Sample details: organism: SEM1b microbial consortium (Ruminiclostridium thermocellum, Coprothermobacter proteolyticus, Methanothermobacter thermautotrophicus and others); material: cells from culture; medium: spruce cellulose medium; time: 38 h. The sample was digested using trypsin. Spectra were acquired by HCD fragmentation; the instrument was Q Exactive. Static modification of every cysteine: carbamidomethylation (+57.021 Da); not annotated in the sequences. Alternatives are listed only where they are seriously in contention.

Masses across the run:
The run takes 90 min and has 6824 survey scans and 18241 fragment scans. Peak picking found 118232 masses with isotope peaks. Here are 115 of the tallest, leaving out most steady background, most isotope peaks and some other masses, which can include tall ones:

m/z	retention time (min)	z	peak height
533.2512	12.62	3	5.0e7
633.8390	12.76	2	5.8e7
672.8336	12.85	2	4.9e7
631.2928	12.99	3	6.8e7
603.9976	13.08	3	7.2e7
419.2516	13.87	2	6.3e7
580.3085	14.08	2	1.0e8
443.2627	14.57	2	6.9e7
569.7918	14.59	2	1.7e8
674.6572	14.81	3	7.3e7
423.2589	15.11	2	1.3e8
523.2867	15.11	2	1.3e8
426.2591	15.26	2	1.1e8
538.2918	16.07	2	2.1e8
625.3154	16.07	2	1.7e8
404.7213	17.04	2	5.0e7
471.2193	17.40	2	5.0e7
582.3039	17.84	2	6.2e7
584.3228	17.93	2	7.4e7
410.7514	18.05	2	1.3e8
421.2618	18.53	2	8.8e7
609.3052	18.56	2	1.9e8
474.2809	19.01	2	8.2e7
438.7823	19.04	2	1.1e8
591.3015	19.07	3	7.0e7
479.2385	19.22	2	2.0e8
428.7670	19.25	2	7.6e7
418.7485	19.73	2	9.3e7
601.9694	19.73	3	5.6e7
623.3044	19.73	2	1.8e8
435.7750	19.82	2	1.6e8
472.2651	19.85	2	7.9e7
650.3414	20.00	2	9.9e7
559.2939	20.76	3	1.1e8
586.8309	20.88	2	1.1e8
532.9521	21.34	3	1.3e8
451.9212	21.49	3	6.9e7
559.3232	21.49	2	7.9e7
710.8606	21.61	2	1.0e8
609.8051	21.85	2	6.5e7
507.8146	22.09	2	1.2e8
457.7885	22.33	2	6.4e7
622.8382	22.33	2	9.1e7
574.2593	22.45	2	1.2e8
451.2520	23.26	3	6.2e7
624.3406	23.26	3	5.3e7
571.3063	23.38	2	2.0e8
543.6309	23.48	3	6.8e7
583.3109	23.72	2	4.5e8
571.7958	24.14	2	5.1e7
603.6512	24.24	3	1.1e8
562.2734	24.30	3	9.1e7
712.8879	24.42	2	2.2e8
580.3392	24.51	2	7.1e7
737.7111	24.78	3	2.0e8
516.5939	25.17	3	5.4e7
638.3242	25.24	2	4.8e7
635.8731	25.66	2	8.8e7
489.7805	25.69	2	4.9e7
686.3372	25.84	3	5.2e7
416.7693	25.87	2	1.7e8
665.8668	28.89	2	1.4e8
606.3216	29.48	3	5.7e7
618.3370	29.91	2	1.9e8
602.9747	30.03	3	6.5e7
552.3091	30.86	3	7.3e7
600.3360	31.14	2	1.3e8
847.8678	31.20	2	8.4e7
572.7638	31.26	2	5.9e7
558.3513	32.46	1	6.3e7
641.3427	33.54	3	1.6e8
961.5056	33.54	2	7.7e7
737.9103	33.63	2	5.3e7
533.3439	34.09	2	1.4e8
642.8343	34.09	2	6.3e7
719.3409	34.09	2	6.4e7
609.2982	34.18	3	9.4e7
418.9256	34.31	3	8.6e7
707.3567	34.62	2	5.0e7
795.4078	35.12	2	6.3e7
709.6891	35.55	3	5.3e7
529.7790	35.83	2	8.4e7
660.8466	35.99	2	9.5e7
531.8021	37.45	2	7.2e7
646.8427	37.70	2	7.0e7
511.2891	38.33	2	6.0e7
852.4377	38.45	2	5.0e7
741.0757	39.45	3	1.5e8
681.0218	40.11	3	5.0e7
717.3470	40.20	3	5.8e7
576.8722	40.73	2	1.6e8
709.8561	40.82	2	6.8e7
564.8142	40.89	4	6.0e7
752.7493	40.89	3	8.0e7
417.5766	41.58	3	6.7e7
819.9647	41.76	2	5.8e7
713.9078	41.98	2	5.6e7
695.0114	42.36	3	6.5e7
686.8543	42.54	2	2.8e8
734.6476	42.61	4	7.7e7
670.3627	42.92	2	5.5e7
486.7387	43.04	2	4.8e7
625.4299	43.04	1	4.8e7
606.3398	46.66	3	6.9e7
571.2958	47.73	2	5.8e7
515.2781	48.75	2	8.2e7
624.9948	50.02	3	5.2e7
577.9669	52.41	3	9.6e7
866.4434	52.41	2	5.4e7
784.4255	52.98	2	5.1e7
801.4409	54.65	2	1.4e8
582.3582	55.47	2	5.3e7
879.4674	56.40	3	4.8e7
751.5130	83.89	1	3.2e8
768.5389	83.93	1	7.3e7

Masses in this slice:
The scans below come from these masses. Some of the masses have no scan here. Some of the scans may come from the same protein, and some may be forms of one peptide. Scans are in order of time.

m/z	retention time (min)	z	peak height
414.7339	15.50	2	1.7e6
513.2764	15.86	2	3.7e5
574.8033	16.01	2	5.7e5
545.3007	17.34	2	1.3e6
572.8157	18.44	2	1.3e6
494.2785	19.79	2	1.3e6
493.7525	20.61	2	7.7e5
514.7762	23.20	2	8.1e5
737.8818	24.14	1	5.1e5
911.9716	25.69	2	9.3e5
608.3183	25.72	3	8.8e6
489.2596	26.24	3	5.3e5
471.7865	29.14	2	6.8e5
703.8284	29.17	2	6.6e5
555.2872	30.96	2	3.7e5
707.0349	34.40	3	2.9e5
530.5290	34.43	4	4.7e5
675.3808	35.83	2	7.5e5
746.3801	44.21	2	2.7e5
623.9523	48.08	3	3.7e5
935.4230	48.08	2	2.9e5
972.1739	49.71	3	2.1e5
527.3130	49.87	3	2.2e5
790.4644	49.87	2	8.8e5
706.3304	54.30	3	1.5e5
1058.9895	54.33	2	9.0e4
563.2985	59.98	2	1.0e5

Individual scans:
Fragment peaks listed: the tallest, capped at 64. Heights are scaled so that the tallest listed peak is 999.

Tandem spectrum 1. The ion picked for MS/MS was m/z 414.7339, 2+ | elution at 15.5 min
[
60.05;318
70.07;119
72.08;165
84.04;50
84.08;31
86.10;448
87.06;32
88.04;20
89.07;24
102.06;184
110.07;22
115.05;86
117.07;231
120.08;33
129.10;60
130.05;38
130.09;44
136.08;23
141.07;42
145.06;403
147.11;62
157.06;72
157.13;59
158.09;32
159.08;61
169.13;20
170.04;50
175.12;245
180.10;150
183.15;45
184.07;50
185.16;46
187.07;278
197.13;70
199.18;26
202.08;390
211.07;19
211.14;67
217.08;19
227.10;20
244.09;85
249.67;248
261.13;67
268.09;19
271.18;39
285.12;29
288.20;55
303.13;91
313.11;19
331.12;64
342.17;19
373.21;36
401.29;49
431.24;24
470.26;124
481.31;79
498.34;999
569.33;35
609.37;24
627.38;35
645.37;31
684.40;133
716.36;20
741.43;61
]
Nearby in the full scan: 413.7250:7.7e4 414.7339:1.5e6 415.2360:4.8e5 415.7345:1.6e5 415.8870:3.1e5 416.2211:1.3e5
Top candidate: SGGEPLIR
Confidence in the match: almost certain, 99%
From: Radical SAM domain protein (Cst_c23380, L7VUN2, Thermoclostridium stercorarium)
Peak annotations:
60.05  a1
70.07  imm. P
84.04  imm. E-H2O
86.10  imm. L/I
87.06  internal GG-CO
102.06  imm. E
115.05  internal GG
117.07  a2
145.06  b2
158.09  y1-NH3
159.08  internal GE-CO
175.12  y1
183.15  internal PL-CO
184.07  b3-H2O
187.07  internal GE
202.08  b3
211.14  internal PL
227.10  internal EP
244.09  internal GGE
249.67  y4++
271.18  y2-NH3
288.20  y2
303.13  a4
313.11  b4-H2O
331.12  b4
401.29  y3
481.31  y4-NH3
498.34  y4
609.37  y5-H2O
627.38  y5
684.40  y6
741.43  y7

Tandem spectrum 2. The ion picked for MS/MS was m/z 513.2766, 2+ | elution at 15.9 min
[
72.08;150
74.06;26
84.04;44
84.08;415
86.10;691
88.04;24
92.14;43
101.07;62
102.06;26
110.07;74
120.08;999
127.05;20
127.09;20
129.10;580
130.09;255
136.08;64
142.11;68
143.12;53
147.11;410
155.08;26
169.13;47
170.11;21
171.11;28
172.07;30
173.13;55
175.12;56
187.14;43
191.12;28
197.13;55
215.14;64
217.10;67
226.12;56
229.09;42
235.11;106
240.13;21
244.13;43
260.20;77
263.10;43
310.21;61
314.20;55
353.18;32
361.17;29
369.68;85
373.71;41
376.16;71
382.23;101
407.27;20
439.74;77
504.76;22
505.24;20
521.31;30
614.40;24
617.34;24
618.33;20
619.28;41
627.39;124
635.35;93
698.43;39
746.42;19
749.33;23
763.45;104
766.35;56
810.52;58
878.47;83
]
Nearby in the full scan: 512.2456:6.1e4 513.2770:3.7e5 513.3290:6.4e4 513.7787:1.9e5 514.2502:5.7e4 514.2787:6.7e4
Top candidate: FDKNNFIK
Confidence in the match: almost certain, 99%
From: Transcriptional regulator CdaR (Cst_c03590, L7VPA1, Thermoclostridium stercorarium)
Peak annotations:
84.08  imm. K-NH3
86.10  imm. L/I
88.04  imm. D
120.08  imm. F
129.10  y1-H2O
130.09  y1-NH3
147.11  y1
229.09  internal NN
235.11  a2
244.13  internal DK
260.20  y2
263.10  b2
373.71  y6-NH3++
376.16  internal NNF
382.23  y6++
407.27  y3
439.74  y7++
504.76  parent-NH3++
505.24  b4
521.31  y4
618.33  y5-NH3
619.28  b5
635.35  y5
746.42  y6-NH3
749.33  b6-NH3
763.45  y6
766.35  b6
878.47  y7

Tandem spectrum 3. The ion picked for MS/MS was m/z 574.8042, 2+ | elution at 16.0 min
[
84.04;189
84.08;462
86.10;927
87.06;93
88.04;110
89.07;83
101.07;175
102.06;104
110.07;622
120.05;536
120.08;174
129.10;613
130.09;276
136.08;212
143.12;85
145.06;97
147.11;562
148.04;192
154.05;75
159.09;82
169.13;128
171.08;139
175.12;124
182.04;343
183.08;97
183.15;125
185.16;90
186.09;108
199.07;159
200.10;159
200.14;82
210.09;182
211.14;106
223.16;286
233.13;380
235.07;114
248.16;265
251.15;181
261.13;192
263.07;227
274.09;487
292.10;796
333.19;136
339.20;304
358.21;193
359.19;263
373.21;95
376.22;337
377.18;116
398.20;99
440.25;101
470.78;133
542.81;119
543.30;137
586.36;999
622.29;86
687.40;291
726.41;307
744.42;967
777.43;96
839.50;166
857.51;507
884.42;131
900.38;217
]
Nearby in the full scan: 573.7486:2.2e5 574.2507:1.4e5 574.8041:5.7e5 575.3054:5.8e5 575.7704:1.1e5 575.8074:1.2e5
Top candidate: GSM(+15.99)IGTPIQTK
Confidence in the match: almost certain, 99%
From: Radical SAM domain protein (Cst_c23380, L7VUN2, Thermoclostridium stercorarium)
Peak annotations:
84.04  imm. Q-NH3
84.08  imm. K-NH3
86.10  imm. L/I
101.07  imm. Q
129.10  y1-H2O
130.09  y1-NH3
145.06  b2
147.11  y1
183.15  internal PI-CO
211.14  internal PI
233.13  internal M(+15.99)I-CO
235.07  internal SM(+15.99)
248.16  y2
261.13  internal M(+15.99)I
274.09  b3-H2O
292.10  b3
339.20  internal PIQ
358.21  y3-H2O
359.19  y3-NH3
376.22  y3
398.20  b5-CH4SO
440.25  internal TPIQ
542.81  parent-CH4SO++
543.30  parent-CH4SO++ iso1
586.36  y5
687.40  y6
726.41  y7-H2O
744.42  y7
839.50  y8-H2O
857.51  y8
884.42  b9-NH3

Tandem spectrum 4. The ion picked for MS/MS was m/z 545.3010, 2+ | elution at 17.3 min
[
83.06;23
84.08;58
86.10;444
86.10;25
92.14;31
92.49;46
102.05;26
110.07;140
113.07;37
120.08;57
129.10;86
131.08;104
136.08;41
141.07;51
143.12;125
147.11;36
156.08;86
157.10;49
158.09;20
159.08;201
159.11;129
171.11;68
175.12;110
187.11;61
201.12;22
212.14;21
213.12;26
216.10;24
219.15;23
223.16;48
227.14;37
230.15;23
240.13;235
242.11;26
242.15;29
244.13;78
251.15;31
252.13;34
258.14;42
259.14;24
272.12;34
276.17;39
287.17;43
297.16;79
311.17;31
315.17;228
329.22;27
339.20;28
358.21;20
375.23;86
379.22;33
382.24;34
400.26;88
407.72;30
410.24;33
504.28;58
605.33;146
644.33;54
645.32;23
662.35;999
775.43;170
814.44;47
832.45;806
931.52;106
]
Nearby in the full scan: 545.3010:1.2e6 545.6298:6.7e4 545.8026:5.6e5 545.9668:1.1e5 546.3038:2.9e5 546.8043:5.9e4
Top candidate: ASVGIGSE(+14.02)VTR
Confidence in the match: about even, 55%
From: Transcriptional regulator CdaR (Cst_c03590, L7VPA1, Thermoclostridium stercorarium), if the peptide is right
Peak annotations:
86.10  imm. L/I
129.10  internal VG-CO
131.08  a2
141.07  b2-H2O
143.12  internal GI-CO
157.10  internal VG
158.09  y1-NH3
159.08  b2
159.11  internal SV-CO
171.11  internal GI
175.12  y1
187.11  internal SV
201.12  internal VT
230.15  a3
240.13  b3-H2O
244.13  internal SVG
258.14  b3
259.14  y2-NH3
276.17  y2
287.17  a4
297.16  b4-H2O
315.17  b4
358.21  y3-NH3
375.23  y3
379.22  y7-H2O++
407.72  y8-H2O++
410.24  b5-H2O
605.33  y5
644.33  y6-H2O
645.32  y6-NH3
662.35  y6
775.43  y7
832.45  y8
931.52  y9

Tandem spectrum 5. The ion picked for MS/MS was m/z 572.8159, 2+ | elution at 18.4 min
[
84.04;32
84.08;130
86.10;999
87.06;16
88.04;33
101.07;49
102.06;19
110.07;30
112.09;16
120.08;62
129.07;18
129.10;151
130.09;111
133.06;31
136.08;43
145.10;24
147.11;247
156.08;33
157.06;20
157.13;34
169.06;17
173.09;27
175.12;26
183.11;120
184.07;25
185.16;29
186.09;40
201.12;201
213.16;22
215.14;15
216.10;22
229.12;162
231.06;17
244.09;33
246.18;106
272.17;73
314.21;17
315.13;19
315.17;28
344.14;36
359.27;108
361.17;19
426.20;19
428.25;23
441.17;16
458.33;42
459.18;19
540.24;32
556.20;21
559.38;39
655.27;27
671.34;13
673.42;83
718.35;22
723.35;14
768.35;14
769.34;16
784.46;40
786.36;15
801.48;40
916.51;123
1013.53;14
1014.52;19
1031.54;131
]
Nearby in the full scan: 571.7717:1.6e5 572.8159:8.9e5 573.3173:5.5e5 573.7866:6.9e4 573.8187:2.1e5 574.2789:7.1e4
Top candidate: LDDQNTVLVK
Confidence in the match: almost certain, 99%
From: Transcriptional regulator CdaR (Cst_c03590, L7VPA1, Thermoclostridium stercorarium)
Peak annotations:
84.04  imm. Q-NH3
84.08  imm. K-NH3
86.10  imm. L/I
87.06  imm. N
88.04  imm. D
101.07  imm. Q
129.10  y1-H2O
130.09  y1-NH3
147.11  y1
185.16  internal VL-CO
201.12  a2
213.16  internal VL
216.10  internal NT
229.12  b2
231.06  internal DD
244.09  internal DQ
246.18  y2
314.21  internal TVL
315.17  internal NTV
344.14  b3
359.27  y3
428.25  internal NTVL
458.33  y4
459.18  internal DQNT
559.38  y5
673.42  y6
768.35  b7-H2O
769.34  b7-NH3
784.46  y7-NH3
786.36  b7
801.48  y7
916.51  y8
1013.53  y9-H2O
1014.52  y9-NH3
1031.54  y9

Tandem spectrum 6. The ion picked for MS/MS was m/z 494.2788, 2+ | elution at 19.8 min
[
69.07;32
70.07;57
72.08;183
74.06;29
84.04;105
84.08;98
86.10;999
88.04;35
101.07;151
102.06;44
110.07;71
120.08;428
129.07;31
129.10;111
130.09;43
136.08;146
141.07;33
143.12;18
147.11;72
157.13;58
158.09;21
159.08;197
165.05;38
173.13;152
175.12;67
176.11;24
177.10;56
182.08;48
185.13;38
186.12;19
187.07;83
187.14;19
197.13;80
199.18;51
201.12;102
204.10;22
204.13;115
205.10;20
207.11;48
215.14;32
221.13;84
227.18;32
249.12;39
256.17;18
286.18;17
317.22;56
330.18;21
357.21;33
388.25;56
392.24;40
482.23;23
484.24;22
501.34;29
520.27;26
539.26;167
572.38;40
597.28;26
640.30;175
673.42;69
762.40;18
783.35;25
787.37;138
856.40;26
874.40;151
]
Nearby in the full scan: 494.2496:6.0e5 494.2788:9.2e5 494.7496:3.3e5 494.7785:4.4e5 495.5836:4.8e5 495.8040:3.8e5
Top candidate: DAQTALAIGK
Confidence in the match: almost certain, 99%
From: Transcriptional regulator CdaR (Cst_c03590, L7VPA1, Thermoclostridium stercorarium)
Peak annotations:
74.06  imm. T
84.04  imm. Q-NH3
84.08  imm. K-NH3
86.10  imm. L/I
88.04  a1
101.07  imm. Q
129.10  y1-H2O
130.09  y1-NH3
147.11  y1
159.08  a2
186.12  y2-H2O
187.07  b2
204.13  y2
256.17  internal ALA
286.18  internal TAL
317.22  y3
357.21  internal TALA
388.25  y4
392.24  y8-H2O++
501.34  y5
572.38  y6
673.42  y7

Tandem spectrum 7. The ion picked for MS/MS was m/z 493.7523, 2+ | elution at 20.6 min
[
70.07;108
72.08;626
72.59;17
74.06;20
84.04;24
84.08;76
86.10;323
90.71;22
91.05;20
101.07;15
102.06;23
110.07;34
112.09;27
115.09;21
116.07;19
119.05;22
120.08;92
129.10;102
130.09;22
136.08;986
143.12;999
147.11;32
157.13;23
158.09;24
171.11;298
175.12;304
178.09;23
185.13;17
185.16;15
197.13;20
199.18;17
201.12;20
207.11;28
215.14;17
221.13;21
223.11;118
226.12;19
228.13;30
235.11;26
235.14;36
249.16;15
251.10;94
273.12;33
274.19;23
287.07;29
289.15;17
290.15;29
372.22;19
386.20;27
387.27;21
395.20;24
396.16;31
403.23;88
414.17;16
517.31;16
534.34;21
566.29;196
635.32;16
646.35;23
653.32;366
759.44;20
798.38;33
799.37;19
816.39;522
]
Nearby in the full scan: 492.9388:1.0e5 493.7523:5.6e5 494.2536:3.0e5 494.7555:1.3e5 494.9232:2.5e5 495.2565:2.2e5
Top candidate: AVYSYLDR
Confidence in the match: almost certain, 99%
From: Radical SAM domain protein (Cst_c23380, L7VUN2, Thermoclostridium stercorarium)
Peak annotations:
72.08  imm. V
86.10  imm. L/I
112.09  imm. R-NH3
136.08  imm. Y
143.12  a2
158.09  y1-NH3
171.11  b2
175.12  y1
223.11  internal YS-CO
251.10  internal YS
273.12  y2-NH3
290.15  y2
386.20  y3-NH3
396.16  internal YSY-H2O
403.23  y3
414.17  internal YSY
566.29  y4
635.32  y5-H2O
653.32  y5
798.38  y6-H2O
799.37  y6-NH3
816.39  y6

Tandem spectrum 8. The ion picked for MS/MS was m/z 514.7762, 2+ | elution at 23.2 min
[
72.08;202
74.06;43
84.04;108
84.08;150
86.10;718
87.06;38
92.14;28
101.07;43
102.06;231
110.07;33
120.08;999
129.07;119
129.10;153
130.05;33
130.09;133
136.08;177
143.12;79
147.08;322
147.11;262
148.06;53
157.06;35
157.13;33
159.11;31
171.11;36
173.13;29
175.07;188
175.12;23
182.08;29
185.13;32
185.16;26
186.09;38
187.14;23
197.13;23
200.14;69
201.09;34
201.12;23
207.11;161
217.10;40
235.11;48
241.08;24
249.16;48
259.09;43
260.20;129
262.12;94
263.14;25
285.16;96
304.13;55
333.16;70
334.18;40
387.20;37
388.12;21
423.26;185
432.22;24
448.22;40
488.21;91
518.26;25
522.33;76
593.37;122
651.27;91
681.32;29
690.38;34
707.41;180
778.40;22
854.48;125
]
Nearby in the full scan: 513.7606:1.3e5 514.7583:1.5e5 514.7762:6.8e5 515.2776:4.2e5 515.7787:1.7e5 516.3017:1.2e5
Top candidate: SSFNAVYLK
Confidence in the match: almost certain, 99%
From: Homoserine dehydrogenase (hom, L7VKY5, Thermoclostridium stercorarium)
Peak annotations:
72.08  imm. V
84.08  imm. K-NH3
86.10  imm. L/I
87.06  imm. N
120.08  imm. F
129.10  y1-H2O
130.09  y1-NH3
136.08  imm. Y
143.12  internal AV-CO
147.08  a2
147.11  y1
157.06  b2-H2O
171.11  internal AV
175.07  b2
186.09  internal NA
207.11  internal SF-CO
217.10  internal SF-H2O
235.11  internal SF
260.20  y2
262.12  internal FN
263.14  internal VY
285.16  internal NAV
304.13  b3-H2O
333.16  internal FNA
334.18  internal AVY
423.26  y3
432.22  internal FNAV
448.22  internal NAVY
522.33  y4
593.37  y5
690.38  y6-NH3
707.41  y6
854.48  y7

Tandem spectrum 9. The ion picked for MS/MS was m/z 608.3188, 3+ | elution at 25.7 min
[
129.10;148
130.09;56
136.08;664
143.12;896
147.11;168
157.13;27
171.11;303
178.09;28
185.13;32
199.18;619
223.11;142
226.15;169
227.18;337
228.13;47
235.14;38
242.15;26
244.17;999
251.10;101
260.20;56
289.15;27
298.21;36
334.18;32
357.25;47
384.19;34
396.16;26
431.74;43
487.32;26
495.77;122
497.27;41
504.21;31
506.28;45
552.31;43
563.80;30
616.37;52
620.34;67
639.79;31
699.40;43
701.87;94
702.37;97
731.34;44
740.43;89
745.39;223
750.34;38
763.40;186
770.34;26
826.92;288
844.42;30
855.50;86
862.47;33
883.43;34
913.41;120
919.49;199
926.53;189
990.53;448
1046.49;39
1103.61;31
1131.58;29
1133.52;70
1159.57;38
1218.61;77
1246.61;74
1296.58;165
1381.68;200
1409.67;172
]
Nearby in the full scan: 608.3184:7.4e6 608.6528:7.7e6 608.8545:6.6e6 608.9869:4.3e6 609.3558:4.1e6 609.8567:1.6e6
Top candidate: AVYSYLDRDPTANIPK
Confidence in the match: almost certain, 99%
From: Radical SAM domain protein (Cst_c23380, L7VUN2, Thermoclostridium stercorarium)
Peak annotations:
129.10  y1-H2O
130.09  y1-NH3
136.08  imm. Y
143.12  a2
147.11  y1
171.11  b2
223.11  internal YS-CO
226.15  y2-H2O
228.13  internal NI
244.17  y2
251.10  internal YS
334.18  b3
357.25  y3
384.19  internal PTAN
497.27  y9-H2O++
506.28  y9++
563.80  y10++
620.34  y11++
701.87  y12++
702.37  y12++ iso1
740.43  y7
745.39  y13++
826.92  y14++
Apparently also in the isolation window: LLAGVM(+15.99)EQVIK, 2+, precursor 608.85. Ions: b2 227.18, y2 260.20, b3 298.21, y4 487.32, y5 616.37, y6 763.40, y7 862.47, y8 919.49, y9 990.53, y10 1103.61

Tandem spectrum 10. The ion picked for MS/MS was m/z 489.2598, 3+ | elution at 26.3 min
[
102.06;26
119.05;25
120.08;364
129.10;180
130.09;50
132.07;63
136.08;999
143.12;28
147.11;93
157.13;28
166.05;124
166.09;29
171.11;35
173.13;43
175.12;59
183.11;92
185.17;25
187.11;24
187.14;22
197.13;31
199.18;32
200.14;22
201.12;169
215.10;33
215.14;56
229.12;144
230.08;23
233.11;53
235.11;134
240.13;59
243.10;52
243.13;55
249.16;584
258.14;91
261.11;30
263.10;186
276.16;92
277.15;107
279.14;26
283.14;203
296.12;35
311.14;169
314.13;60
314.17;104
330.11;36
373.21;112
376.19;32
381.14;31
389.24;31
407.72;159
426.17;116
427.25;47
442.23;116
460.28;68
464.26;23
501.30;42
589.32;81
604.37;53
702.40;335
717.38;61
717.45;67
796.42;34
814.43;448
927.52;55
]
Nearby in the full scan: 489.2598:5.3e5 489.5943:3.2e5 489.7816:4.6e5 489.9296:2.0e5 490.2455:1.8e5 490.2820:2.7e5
Top candidate: IDFYIPSEKPEK
Confidence in the match: almost certain, 99%
From: Uncharacterized protein (Cthe_3065, A3DJY2, Acetivibrio thermocellus)
Peak annotations:
102.06  imm. E
120.08  imm. F
129.10  y1-H2O
130.09  y1-NH3
136.08  imm. Y
147.11  y1
187.11  y3++
201.12  a2
229.12  b2
235.11  internal DF-CO
249.16  internal YI-CO
258.14  y2-H2O
263.10  internal DF
276.16  y2
277.15  internal YI
283.14  internal FY-CO
296.12  internal PSE-H2O
311.14  internal FY
314.13  internal PSE
373.21  y3
376.19  b3
407.72  y7++
426.17  internal DFY
442.23  internal PSEK
464.26  y8++
501.30  y4
717.38  y6
796.42  y7-H2O
814.43  y7
927.52  y8

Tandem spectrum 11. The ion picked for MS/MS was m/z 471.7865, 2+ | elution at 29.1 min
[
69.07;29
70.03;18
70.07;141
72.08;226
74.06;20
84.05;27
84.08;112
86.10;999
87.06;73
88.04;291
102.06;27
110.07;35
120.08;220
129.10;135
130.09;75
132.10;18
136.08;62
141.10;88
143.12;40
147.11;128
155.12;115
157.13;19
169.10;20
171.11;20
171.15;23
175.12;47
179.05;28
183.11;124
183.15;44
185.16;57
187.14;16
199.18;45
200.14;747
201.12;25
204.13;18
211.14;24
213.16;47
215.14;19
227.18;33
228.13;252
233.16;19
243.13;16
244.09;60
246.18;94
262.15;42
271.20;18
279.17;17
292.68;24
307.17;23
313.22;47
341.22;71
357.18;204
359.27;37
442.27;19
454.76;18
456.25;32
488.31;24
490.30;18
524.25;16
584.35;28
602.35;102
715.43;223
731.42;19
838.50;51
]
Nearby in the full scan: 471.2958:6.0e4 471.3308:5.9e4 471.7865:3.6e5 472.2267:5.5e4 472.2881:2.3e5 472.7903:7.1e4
Top candidate: NIINEIVK
Confidence in the match: highly likely, 90%
Competing matches: ININELVK - less likely, 5%
From: L-lactate dehydrogenase (ldh, Q8KQC4, Acetivibrio thermocellus)
Peak annotations under the best match:
72.08  imm. V
84.05  imm. E-H2O
84.08  imm. K-NH3
86.10  imm. L/I
87.06  a1
102.06  imm. E
129.10  y1-H2O
130.09  y1-NH3
147.11  y1
185.16  internal IV-CO
199.18  internal II-CO
200.14  a2
213.16  internal IV
215.14  internal EI-CO
227.18  internal II
228.13  b2
243.13  internal EI
244.09  internal NE
246.18  y2
313.22  a3
341.22  b3
357.18  internal INE
359.27  y3
456.25  internal NEIV
488.31  y4
602.35  y5
715.43  y6

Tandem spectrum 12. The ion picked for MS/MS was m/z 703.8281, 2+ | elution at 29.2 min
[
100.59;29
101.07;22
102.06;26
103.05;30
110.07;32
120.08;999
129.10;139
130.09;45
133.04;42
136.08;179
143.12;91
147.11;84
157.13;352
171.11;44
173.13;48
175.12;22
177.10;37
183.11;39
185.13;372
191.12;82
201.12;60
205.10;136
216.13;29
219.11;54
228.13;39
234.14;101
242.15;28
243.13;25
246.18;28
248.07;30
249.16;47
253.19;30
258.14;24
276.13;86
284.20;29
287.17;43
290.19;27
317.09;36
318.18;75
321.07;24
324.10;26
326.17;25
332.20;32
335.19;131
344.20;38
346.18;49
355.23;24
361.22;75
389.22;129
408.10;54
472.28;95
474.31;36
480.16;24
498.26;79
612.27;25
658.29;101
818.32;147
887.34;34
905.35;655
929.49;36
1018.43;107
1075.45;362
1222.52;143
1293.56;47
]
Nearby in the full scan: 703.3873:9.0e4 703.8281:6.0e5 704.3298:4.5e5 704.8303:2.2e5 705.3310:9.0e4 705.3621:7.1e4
Top candidate: LAFGISCCYTSK
Confidence in the match: almost certain, 99%
From: Radical SAM domain protein (Cst_c23380, L7VUN2, Thermoclostridium stercorarium)
Peak annotations:
120.08  imm. F
129.10  y1-H2O
130.09  y1-NH3
133.04  imm. C(cam)
136.08  imm. Y
143.12  internal GI-CO
147.11  y1
157.13  a2
171.11  internal GI
173.13  internal IS-CO
177.10  internal FG-CO
183.11  internal IS-H2O
185.13  b2
191.12  internal AF-CO
201.12  internal IS
205.10  internal FG
216.13  y2-H2O
219.11  internal AF
234.14  y2
248.07  internal SC
258.14  internal GIS
276.13  internal AFG
318.18  internal FGI
321.07  internal CC
324.10  internal CY
332.20  b3
335.19  y3
361.22  a4
389.22  b4
408.10  internal SCC
498.26  y4
658.29  y5
818.32  y6
887.34  y7-H2O
905.35  y7
1018.43  y8
1075.45  y9
1222.52  y10
1293.56  y11

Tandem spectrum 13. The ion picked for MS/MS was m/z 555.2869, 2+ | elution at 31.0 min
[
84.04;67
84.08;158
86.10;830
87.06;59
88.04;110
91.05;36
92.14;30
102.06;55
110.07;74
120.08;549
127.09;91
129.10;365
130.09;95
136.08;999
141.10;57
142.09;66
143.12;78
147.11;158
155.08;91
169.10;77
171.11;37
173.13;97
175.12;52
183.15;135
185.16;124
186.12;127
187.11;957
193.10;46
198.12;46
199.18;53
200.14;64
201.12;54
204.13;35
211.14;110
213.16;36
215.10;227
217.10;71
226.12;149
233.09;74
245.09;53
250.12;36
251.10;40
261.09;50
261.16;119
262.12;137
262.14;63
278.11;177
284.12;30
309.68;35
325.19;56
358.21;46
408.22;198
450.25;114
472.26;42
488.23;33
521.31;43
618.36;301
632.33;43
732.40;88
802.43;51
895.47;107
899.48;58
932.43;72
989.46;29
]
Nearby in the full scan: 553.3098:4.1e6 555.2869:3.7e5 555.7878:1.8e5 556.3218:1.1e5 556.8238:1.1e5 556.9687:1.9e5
Top candidate: DVYNPIFNK
Confidence in the match: almost certain, 99%
From: Uncharacterized protein (Cthe_3065, A3DJY2, Acetivibrio thermocellus)
Peak annotations:
84.08  imm. K-NH3
86.10  imm. L/I
87.06  imm. N
88.04  a1
120.08  imm. F
129.10  y1-H2O
130.09  y1-NH3
136.08  imm. Y
147.11  y1
183.15  internal PI-CO
187.11  a2
211.14  internal PI
215.10  b2
250.12  internal YN-CO
261.16  y2
262.12  internal FN
278.11  internal YN
309.68  y5++
325.19  internal NPI
358.21  internal PIF
408.22  y3
472.26  internal NPIF
521.31  y4
618.36  y5
732.40  y6
895.47  y7

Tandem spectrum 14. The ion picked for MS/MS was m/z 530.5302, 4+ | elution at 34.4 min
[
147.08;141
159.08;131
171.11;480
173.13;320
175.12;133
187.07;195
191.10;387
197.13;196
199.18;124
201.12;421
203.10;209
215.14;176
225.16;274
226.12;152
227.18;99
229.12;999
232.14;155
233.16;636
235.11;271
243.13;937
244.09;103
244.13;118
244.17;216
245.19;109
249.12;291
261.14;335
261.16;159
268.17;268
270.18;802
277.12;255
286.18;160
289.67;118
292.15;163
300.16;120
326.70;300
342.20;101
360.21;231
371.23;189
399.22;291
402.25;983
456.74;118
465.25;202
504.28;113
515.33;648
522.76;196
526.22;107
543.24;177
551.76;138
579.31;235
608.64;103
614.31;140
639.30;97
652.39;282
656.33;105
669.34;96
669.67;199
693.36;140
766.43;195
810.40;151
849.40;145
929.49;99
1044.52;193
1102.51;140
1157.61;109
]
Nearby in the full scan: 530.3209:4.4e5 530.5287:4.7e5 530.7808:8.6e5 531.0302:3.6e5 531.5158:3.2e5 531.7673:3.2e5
Top candidate: IFETDKDIIDYNHLGIGR
Confidence in the match: almost certain, 99%
From: Transcriptional regulator CdaR (Cst_c03590, L7VPA1, Thermoclostridium stercorarium)
Peak annotations:
175.12  y1
232.14  y2
233.16  a2
261.16  b2
326.70  y6++
342.20  internal DII
402.25  y4
456.74  y8-NH3++
465.25  y8++
515.33  y5
522.76  y9++
579.31  y10++
652.39  y6
669.34  y17+++
669.67  y17+++ iso1
693.36  y12++
766.43  y7
849.40  b7
929.49  y8
1044.52  y9
1157.61  y10

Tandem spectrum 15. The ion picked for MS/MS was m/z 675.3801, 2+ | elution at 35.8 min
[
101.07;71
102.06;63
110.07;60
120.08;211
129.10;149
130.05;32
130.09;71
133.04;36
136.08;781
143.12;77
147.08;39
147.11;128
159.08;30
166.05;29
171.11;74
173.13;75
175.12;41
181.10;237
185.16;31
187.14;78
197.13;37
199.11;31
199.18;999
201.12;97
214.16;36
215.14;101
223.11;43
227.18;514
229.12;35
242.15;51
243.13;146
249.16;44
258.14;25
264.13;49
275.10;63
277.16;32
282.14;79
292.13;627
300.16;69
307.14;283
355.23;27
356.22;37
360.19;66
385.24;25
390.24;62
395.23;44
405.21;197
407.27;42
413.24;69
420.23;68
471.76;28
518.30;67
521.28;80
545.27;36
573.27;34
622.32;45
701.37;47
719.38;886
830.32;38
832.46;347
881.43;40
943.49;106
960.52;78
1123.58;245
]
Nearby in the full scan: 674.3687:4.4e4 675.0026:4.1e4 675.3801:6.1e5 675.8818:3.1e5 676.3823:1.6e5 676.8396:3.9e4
Top candidate: LIYQLPTTLCK
Confidence in the match: almost certain, 99%
From: Transcriptional regulator CdaR (Cst_c03590, L7VPA1, Thermoclostridium stercorarium)
Peak annotations:
101.07  imm. Q
129.10  y1-H2O
130.09  y1-NH3
133.04  imm. C(cam)
136.08  imm. Y
147.11  y1
171.11  internal PT-CO
181.10  internal PT-H2O
187.14  internal TL-CO
197.13  internal TL-H2O
199.11  internal PT
199.18  a2
214.16  internal QL-CO
215.14  internal TL
227.18  b2
242.15  internal QL
249.16  internal IY-CO
264.13  internal YQ-CO
277.16  internal IY
282.14  internal PTT-H2O
292.13  internal YQ
300.16  internal PTT
307.14  y2
360.19  y6++
390.24  b3
405.21  internal IYQ
413.24  internal LPTT
420.23  y3
471.76  y8-H2O++
518.30  b4
521.28  y4
573.27  internal PTTLC
622.32  y5
701.37  y6-H2O
719.38  y6
832.46  y7
943.49  y8-NH3
960.52  y8
1123.58  y9

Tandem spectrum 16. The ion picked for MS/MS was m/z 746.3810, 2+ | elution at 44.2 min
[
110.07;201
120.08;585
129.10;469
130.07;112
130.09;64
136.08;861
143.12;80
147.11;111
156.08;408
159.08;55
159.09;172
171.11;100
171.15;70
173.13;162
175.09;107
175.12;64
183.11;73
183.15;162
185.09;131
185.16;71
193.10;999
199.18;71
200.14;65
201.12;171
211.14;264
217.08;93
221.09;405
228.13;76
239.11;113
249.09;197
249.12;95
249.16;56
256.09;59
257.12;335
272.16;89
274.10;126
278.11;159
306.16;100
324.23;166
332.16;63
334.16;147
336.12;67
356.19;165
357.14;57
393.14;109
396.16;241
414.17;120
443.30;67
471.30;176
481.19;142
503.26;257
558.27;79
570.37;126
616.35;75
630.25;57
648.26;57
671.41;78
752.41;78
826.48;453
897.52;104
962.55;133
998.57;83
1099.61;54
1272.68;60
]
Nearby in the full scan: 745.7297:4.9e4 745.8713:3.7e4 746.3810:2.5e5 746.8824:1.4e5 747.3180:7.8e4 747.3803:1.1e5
Top candidate: GYGDTTAPLIFVTH
Confidence in the match: almost certain, 99%
From: Homoserine dehydrogenase (hom, L7VKY5, Thermoclostridium stercorarium)
Peak annotations:
110.07  imm. H
120.08  imm. F
136.08  imm. Y
156.08  y1
173.13  internal VT-CO
183.11  internal VT-H2O
183.15  internal PL-CO
193.10  a2
201.12  internal VT
211.14  internal PL
217.08  internal DT
221.09  b2
239.11  y2-H2O
256.09  internal GDT-H2O
257.12  y2
274.10  internal GDT
278.11  b3
324.23  internal PLI
336.12  internal YGD
356.19  y3
393.14  b4
471.30  internal PLIF
503.26  y4
570.37  internal PLIFV
616.35  y5
648.26  b7-H2O
671.41  internal PLIFVT
826.48  y7
897.52  y8
998.57  y9
1099.61  y10

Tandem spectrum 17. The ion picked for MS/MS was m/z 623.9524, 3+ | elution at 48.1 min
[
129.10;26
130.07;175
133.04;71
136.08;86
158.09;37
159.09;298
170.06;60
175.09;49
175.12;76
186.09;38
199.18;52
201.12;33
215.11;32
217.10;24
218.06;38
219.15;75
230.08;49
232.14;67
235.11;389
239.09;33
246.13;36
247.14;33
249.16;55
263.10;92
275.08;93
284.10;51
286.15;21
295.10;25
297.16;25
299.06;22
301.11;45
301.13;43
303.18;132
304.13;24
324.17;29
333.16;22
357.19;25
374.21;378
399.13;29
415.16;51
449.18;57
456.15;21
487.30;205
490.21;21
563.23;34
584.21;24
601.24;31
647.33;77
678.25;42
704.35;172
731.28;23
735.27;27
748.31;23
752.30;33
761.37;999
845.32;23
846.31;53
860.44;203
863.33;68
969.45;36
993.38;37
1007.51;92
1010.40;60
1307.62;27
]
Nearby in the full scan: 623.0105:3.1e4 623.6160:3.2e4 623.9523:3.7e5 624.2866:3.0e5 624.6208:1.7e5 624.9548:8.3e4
Top candidate: DFWNDGQFVGGCIAAGR
Confidence in the match: almost certain, 99%
From: Radical SAM domain protein (Cst_c23380, L7VUN2, Thermoclostridium stercorarium)
Peak annotations:
133.04  imm. C(cam)
158.09  y1-NH3
159.09  imm. W
175.12  y1
186.09  internal GQ
215.11  y2-NH3
218.06  internal GC
219.15  internal FV-CO
230.08  internal ND
232.14  y2
235.11  a2
247.14  internal FV
263.10  b2
275.08  internal GGC
286.15  y3-NH3
301.11  internal DGQ
301.13  internal WN
303.18  y3
324.17  y6++
333.16  internal GQF
357.19  y4-NH3
374.21  y4
415.16  internal NDGQ
449.18  b3
487.30  y5
563.23  b4
647.33  y6
678.25  b5
704.35  y7
735.27  b6
761.37  y8
845.32  b7-H2O
846.31  b7-NH3
860.44  y9
863.33  b7
993.38  b8-NH3
1007.51  y10
1010.40  b8
1307.62  y13

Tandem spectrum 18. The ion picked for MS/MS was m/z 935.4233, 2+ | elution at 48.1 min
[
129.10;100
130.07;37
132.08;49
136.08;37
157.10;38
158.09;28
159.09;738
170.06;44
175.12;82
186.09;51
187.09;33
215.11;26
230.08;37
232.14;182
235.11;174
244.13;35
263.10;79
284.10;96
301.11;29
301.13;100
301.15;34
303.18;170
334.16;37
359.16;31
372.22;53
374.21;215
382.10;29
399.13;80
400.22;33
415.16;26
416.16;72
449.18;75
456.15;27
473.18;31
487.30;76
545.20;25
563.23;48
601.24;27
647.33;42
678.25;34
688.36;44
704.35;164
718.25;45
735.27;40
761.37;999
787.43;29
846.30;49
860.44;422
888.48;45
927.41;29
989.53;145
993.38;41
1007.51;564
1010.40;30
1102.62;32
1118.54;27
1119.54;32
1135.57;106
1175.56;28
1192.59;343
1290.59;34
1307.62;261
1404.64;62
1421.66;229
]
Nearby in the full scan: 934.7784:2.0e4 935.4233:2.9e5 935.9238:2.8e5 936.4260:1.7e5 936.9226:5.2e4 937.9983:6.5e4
Same neutral mass as scan 17, in a different charge state and at about the same time. Shared peaks include scan 17's y4, y5, y6, y7, y8, y9, y10 and y13.
Top candidate: DFWNDGQFVGGCIAAGR
Confidence in the match: almost certain, 99%
From: Radical SAM domain protein (Cst_c23380, L7VUN2, Thermoclostridium stercorarium)
Peak annotations:
129.10  internal VG-CO
157.10  internal VG
158.09  y1-NH3
159.09  imm. W
175.12  y1
186.09  internal GQ
215.11  y2-NH3
230.08  internal ND
232.14  y2
235.11  a2
263.10  b2
301.11  internal DGQ
301.13  internal WN
303.18  y3
334.16  internal FW
374.21  y4
415.16  internal NDGQ
416.16  internal WND
449.18  b3
473.18  internal WNDG
487.30  y5
563.23  b4
647.33  y6
678.25  b5
704.35  y7
718.25  b6-NH3
735.27  b6
761.37  y8
846.30  b7-NH3
860.44  y9
993.38  b8-NH3
1007.51  y10
1010.40  b8
1118.54  y11-NH3
1119.54  y11-NH3 iso1
1135.57  y11
1175.56  y12-NH3
1192.59  y12
1290.59  y13-NH3
1307.62  y13
1404.64  y14-NH3
1421.66  y14

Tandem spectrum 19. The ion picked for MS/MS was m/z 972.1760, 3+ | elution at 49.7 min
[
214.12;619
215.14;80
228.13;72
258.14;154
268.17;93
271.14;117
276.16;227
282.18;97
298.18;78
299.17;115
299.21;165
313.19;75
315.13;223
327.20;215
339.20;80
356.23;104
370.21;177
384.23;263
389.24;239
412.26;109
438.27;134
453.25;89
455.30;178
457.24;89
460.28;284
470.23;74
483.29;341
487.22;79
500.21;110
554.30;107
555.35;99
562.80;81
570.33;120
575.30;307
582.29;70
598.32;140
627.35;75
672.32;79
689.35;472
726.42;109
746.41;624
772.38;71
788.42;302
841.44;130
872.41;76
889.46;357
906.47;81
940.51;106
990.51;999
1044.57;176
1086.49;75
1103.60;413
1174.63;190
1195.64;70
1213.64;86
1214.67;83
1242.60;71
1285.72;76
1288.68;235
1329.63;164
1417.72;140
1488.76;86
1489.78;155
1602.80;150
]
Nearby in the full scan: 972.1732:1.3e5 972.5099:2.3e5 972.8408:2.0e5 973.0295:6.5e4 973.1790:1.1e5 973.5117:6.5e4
Top candidate: none found

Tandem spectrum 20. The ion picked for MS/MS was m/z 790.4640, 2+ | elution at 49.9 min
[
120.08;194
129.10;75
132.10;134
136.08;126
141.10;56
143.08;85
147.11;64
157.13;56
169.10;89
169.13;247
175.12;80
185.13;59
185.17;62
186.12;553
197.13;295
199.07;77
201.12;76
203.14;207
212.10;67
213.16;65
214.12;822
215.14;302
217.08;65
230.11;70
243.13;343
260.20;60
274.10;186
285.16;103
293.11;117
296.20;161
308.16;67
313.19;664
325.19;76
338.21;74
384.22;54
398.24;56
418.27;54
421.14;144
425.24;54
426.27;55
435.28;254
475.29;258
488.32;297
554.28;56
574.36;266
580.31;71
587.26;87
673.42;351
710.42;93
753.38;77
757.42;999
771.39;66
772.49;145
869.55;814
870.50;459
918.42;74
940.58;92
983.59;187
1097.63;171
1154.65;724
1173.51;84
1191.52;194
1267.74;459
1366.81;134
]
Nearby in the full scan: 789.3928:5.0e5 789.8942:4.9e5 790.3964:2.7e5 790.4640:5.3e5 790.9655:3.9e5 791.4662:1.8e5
Top candidate: NVVLGNILPGDISLR
Confidence in the match: almost certain, 99%
From: Transcriptional regulator CdaR (Cst_c03590, L7VPA1, Thermoclostridium stercorarium)
Peak annotations:
175.12  y1
185.17  internal VL-CO
186.12  a2
201.12  internal IS
213.16  internal VL
214.12  b2
285.16  internal LGN
313.19  b3
384.22  internal VLGN
398.24  internal LGNI
426.27  b4
488.32  y4
580.31  b6-NH3
710.42  b7
757.42  y7
870.50  y8
983.59  y9
1097.63  y10
1154.65  y11
1267.74  y12
1366.81  y13

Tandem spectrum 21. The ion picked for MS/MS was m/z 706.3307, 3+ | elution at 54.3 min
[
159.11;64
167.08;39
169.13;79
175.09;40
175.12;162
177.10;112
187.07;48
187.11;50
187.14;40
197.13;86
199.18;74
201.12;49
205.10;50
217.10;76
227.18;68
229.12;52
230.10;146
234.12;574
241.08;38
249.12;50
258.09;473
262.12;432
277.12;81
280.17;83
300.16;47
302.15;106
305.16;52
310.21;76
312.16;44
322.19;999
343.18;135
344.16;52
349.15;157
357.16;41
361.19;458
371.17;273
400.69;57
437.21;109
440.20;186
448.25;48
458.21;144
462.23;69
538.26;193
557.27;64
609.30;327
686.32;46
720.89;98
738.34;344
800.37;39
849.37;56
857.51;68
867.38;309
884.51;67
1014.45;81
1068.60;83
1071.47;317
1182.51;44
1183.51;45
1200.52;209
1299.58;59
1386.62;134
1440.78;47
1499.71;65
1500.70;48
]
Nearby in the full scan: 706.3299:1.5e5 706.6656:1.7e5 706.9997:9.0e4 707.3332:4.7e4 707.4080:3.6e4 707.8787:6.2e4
Top candidate: unassigned

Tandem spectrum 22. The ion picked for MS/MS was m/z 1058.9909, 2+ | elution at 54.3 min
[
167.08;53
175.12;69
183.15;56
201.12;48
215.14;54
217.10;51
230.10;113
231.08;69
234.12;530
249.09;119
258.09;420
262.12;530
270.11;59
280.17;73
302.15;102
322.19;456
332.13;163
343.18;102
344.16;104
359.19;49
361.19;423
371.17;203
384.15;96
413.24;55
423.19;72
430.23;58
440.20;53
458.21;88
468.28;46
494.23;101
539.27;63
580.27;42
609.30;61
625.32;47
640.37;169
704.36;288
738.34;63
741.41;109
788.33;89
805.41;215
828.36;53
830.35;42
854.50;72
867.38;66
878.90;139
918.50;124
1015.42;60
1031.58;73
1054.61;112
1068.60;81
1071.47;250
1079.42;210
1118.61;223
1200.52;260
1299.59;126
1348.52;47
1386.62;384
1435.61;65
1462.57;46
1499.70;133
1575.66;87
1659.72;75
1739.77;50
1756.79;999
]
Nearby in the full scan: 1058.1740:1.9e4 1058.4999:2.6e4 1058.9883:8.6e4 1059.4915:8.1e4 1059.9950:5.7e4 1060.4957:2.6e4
Top candidate: none found

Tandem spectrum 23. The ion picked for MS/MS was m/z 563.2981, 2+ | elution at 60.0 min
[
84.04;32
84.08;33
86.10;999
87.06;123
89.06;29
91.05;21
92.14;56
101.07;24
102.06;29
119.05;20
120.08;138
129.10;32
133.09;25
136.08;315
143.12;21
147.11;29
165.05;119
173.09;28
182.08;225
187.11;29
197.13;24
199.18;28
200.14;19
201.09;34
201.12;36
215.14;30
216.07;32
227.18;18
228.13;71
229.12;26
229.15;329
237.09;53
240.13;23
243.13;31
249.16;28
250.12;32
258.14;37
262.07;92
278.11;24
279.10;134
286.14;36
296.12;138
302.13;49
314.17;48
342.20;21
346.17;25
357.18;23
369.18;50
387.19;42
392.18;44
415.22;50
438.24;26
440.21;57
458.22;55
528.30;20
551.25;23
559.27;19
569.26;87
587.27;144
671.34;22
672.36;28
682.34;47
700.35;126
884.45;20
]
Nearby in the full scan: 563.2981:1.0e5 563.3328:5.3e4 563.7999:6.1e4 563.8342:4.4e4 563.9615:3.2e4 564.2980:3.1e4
Top candidate: unassigned

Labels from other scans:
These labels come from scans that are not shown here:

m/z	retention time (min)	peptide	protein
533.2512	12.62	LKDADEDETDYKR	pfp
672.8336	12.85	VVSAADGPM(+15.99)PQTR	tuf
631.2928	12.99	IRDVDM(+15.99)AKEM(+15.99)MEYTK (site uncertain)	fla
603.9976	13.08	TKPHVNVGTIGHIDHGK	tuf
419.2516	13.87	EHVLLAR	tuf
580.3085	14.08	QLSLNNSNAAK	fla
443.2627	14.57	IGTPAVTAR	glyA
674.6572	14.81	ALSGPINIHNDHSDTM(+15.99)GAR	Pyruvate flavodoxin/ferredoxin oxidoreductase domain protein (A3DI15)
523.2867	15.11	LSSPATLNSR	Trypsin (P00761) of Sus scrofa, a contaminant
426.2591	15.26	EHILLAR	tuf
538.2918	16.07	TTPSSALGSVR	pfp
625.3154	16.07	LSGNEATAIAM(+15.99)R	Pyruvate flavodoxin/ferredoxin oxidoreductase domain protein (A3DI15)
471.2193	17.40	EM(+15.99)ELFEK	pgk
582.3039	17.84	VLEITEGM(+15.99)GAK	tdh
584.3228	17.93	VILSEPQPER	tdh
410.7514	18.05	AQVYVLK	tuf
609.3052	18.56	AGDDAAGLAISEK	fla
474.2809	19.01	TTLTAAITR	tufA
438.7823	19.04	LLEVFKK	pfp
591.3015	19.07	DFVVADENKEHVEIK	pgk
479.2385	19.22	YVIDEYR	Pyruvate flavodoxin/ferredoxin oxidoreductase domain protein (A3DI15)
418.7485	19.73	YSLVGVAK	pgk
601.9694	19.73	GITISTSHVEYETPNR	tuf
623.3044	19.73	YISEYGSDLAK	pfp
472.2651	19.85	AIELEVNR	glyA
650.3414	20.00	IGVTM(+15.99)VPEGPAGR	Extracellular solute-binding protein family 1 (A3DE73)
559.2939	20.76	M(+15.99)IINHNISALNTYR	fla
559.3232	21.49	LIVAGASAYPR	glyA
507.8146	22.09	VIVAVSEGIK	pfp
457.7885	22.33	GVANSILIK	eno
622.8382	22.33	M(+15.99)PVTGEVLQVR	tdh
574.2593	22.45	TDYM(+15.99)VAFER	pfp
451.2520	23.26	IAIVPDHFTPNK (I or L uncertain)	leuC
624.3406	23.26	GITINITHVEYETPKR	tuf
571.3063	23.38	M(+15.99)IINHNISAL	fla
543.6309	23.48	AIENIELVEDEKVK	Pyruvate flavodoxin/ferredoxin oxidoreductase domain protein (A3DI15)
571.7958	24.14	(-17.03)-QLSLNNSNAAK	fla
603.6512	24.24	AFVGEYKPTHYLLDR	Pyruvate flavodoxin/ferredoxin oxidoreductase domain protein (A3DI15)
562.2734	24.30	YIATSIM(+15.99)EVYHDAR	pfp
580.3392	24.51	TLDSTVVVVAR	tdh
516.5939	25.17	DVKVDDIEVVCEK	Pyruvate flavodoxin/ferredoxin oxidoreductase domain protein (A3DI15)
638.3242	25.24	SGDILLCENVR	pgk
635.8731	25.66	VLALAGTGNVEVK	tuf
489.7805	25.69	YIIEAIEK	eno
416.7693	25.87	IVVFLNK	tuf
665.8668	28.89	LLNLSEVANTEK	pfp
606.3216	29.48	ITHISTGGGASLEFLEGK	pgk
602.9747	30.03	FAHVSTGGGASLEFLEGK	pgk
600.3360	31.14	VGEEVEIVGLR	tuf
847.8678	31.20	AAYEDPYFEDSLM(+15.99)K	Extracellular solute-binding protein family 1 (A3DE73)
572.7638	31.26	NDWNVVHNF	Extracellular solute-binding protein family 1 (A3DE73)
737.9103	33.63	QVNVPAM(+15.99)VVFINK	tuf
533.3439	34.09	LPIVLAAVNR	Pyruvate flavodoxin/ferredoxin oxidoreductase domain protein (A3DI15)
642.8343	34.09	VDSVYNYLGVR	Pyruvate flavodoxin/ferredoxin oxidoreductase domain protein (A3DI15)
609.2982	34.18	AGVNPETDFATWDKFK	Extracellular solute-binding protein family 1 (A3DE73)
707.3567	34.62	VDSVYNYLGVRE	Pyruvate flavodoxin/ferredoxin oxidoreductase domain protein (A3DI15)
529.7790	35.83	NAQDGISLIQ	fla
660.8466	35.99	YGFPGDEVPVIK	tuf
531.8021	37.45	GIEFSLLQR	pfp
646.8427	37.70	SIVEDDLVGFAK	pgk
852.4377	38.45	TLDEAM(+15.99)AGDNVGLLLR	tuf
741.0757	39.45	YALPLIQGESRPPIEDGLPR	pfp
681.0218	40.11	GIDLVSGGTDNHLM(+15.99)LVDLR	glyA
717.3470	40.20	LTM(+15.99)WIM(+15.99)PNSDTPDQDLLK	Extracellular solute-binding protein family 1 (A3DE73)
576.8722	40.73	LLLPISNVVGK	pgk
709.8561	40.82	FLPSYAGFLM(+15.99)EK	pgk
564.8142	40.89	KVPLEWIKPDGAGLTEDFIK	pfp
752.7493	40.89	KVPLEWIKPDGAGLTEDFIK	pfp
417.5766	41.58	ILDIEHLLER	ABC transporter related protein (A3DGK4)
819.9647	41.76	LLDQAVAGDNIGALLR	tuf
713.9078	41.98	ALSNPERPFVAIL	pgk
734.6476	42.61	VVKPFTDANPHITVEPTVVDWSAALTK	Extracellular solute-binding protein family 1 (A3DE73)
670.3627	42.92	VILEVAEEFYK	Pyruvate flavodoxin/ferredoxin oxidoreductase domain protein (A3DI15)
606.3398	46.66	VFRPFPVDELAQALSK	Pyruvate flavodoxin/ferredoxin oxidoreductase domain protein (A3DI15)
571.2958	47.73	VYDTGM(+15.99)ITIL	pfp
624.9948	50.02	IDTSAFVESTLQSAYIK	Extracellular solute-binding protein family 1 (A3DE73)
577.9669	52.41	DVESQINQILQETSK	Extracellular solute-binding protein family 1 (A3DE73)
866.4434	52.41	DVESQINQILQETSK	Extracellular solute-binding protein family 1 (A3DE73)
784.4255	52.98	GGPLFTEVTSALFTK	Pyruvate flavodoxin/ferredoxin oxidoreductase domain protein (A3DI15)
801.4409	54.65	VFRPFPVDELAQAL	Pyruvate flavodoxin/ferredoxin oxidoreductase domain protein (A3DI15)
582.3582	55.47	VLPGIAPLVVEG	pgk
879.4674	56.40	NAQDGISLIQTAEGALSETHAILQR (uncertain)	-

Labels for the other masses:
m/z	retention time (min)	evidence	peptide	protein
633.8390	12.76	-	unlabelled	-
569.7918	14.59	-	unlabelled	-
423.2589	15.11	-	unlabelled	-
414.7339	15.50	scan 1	SGGEPLIR	Radical SAM domain protein (L7VUN2)
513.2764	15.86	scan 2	FDKNNFIK	Transcriptional regulator CdaR (L7VPA1)
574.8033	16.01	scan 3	GSM(+15.99)IGTPIQTK	Radical SAM domain protein (L7VUN2)
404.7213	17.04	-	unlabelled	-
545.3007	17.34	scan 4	ASVGIGSE(+14.02)VTR (uncertain)	Transcriptional regulator CdaR (L7VPA1), if the peptide is right
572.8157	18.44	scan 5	LDDQNTVLVK	Transcriptional regulator CdaR (L7VPA1)
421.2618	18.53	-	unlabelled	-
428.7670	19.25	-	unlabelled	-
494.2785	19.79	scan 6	DAQTALAIGK	Transcriptional regulator CdaR (L7VPA1)
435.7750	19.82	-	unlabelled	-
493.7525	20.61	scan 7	AVYSYLDR	Radical SAM domain protein (L7VUN2)
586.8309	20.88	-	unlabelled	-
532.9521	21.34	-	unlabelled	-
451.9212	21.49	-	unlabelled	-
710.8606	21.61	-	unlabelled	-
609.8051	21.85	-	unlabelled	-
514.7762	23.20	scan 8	SSFNAVYLK	hom
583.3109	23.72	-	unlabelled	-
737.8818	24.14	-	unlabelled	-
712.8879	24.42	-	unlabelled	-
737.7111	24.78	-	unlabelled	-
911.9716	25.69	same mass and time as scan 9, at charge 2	AVYSYLDRDPTANIPK	Radical SAM domain protein (L7VUN2)
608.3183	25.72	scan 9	AVYSYLDRDPTANIPK	Radical SAM domain protein (L7VUN2)
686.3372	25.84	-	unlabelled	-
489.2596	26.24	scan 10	IDFYIPSEKPEK	Uncharacterized protein (A3DJY2)
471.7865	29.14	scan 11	NIINEIVK	ldh
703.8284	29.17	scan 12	LAFGISCCYTSK	Radical SAM domain protein (L7VUN2)
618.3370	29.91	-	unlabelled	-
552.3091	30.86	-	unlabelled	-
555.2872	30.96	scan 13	DVYNPIFNK	Uncharacterized protein (A3DJY2)
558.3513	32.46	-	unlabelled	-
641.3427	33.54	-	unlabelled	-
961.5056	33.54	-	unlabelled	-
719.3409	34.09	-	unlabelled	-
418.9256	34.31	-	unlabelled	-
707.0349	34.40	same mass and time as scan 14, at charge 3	IFETDKDIIDYNHLGIGR	Transcriptional regulator CdaR (L7VPA1)
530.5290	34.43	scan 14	IFETDKDIIDYNHLGIGR	Transcriptional regulator CdaR (L7VPA1)
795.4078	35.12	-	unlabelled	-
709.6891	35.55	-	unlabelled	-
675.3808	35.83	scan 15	LIYQLPTTLCK	Transcriptional regulator CdaR (L7VPA1)
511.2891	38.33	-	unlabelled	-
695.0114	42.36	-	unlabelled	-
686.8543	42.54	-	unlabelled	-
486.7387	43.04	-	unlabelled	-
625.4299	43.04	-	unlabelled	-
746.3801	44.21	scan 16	GYGDTTAPLIFVTH	hom
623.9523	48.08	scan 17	DFWNDGQFVGGCIAAGR	Radical SAM domain protein (L7VUN2)
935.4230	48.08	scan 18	DFWNDGQFVGGCIAAGR	Radical SAM domain protein (L7VUN2)
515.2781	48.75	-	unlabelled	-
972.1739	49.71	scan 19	unlabelled	-
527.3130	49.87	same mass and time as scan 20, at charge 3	NVVLGNILPGDISLR	Transcriptional regulator CdaR (L7VPA1)
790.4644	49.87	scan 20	NVVLGNILPGDISLR	Transcriptional regulator CdaR (L7VPA1)
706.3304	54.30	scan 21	unlabelled	-
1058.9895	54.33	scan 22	unlabelled	-
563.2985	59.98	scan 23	unlabelled	-
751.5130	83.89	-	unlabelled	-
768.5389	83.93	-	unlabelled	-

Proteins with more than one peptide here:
- Scans 1, 3, 7, 9, 12, 17 and 18: 6 peptides of Radical SAM domain protein (Cst_c23380, L7VUN2, Thermoclostridium stercorarium). These scans cover residues 14-29, 88-98, 160-167, 243-254 and 319-335 of its 460 residues.
- Scans 2, 5, 6, 14, 15 and 20: 6 peptides of Transcriptional regulator CdaR (Cst_c03590, L7VPA1, Thermoclostridium stercorarium). These scans cover residues 109-131, 177-186 and 236-274 of its 360 residues. Scan 4 may belong here too.
- Scans 8 and 16: 2 peptides of Homoserine dehydrogenase (hom, L7VKY5, Thermoclostridium stercorarium). These scans cover residues 279-287 and 379-392 of its 423 residues.
- Scans 10 and 13: 2 peptides of Uncharacterized protein (Cthe_3065, A3DJY2, Acetivibrio thermocellus). These scans cover residues 388-408 of its 413 residues.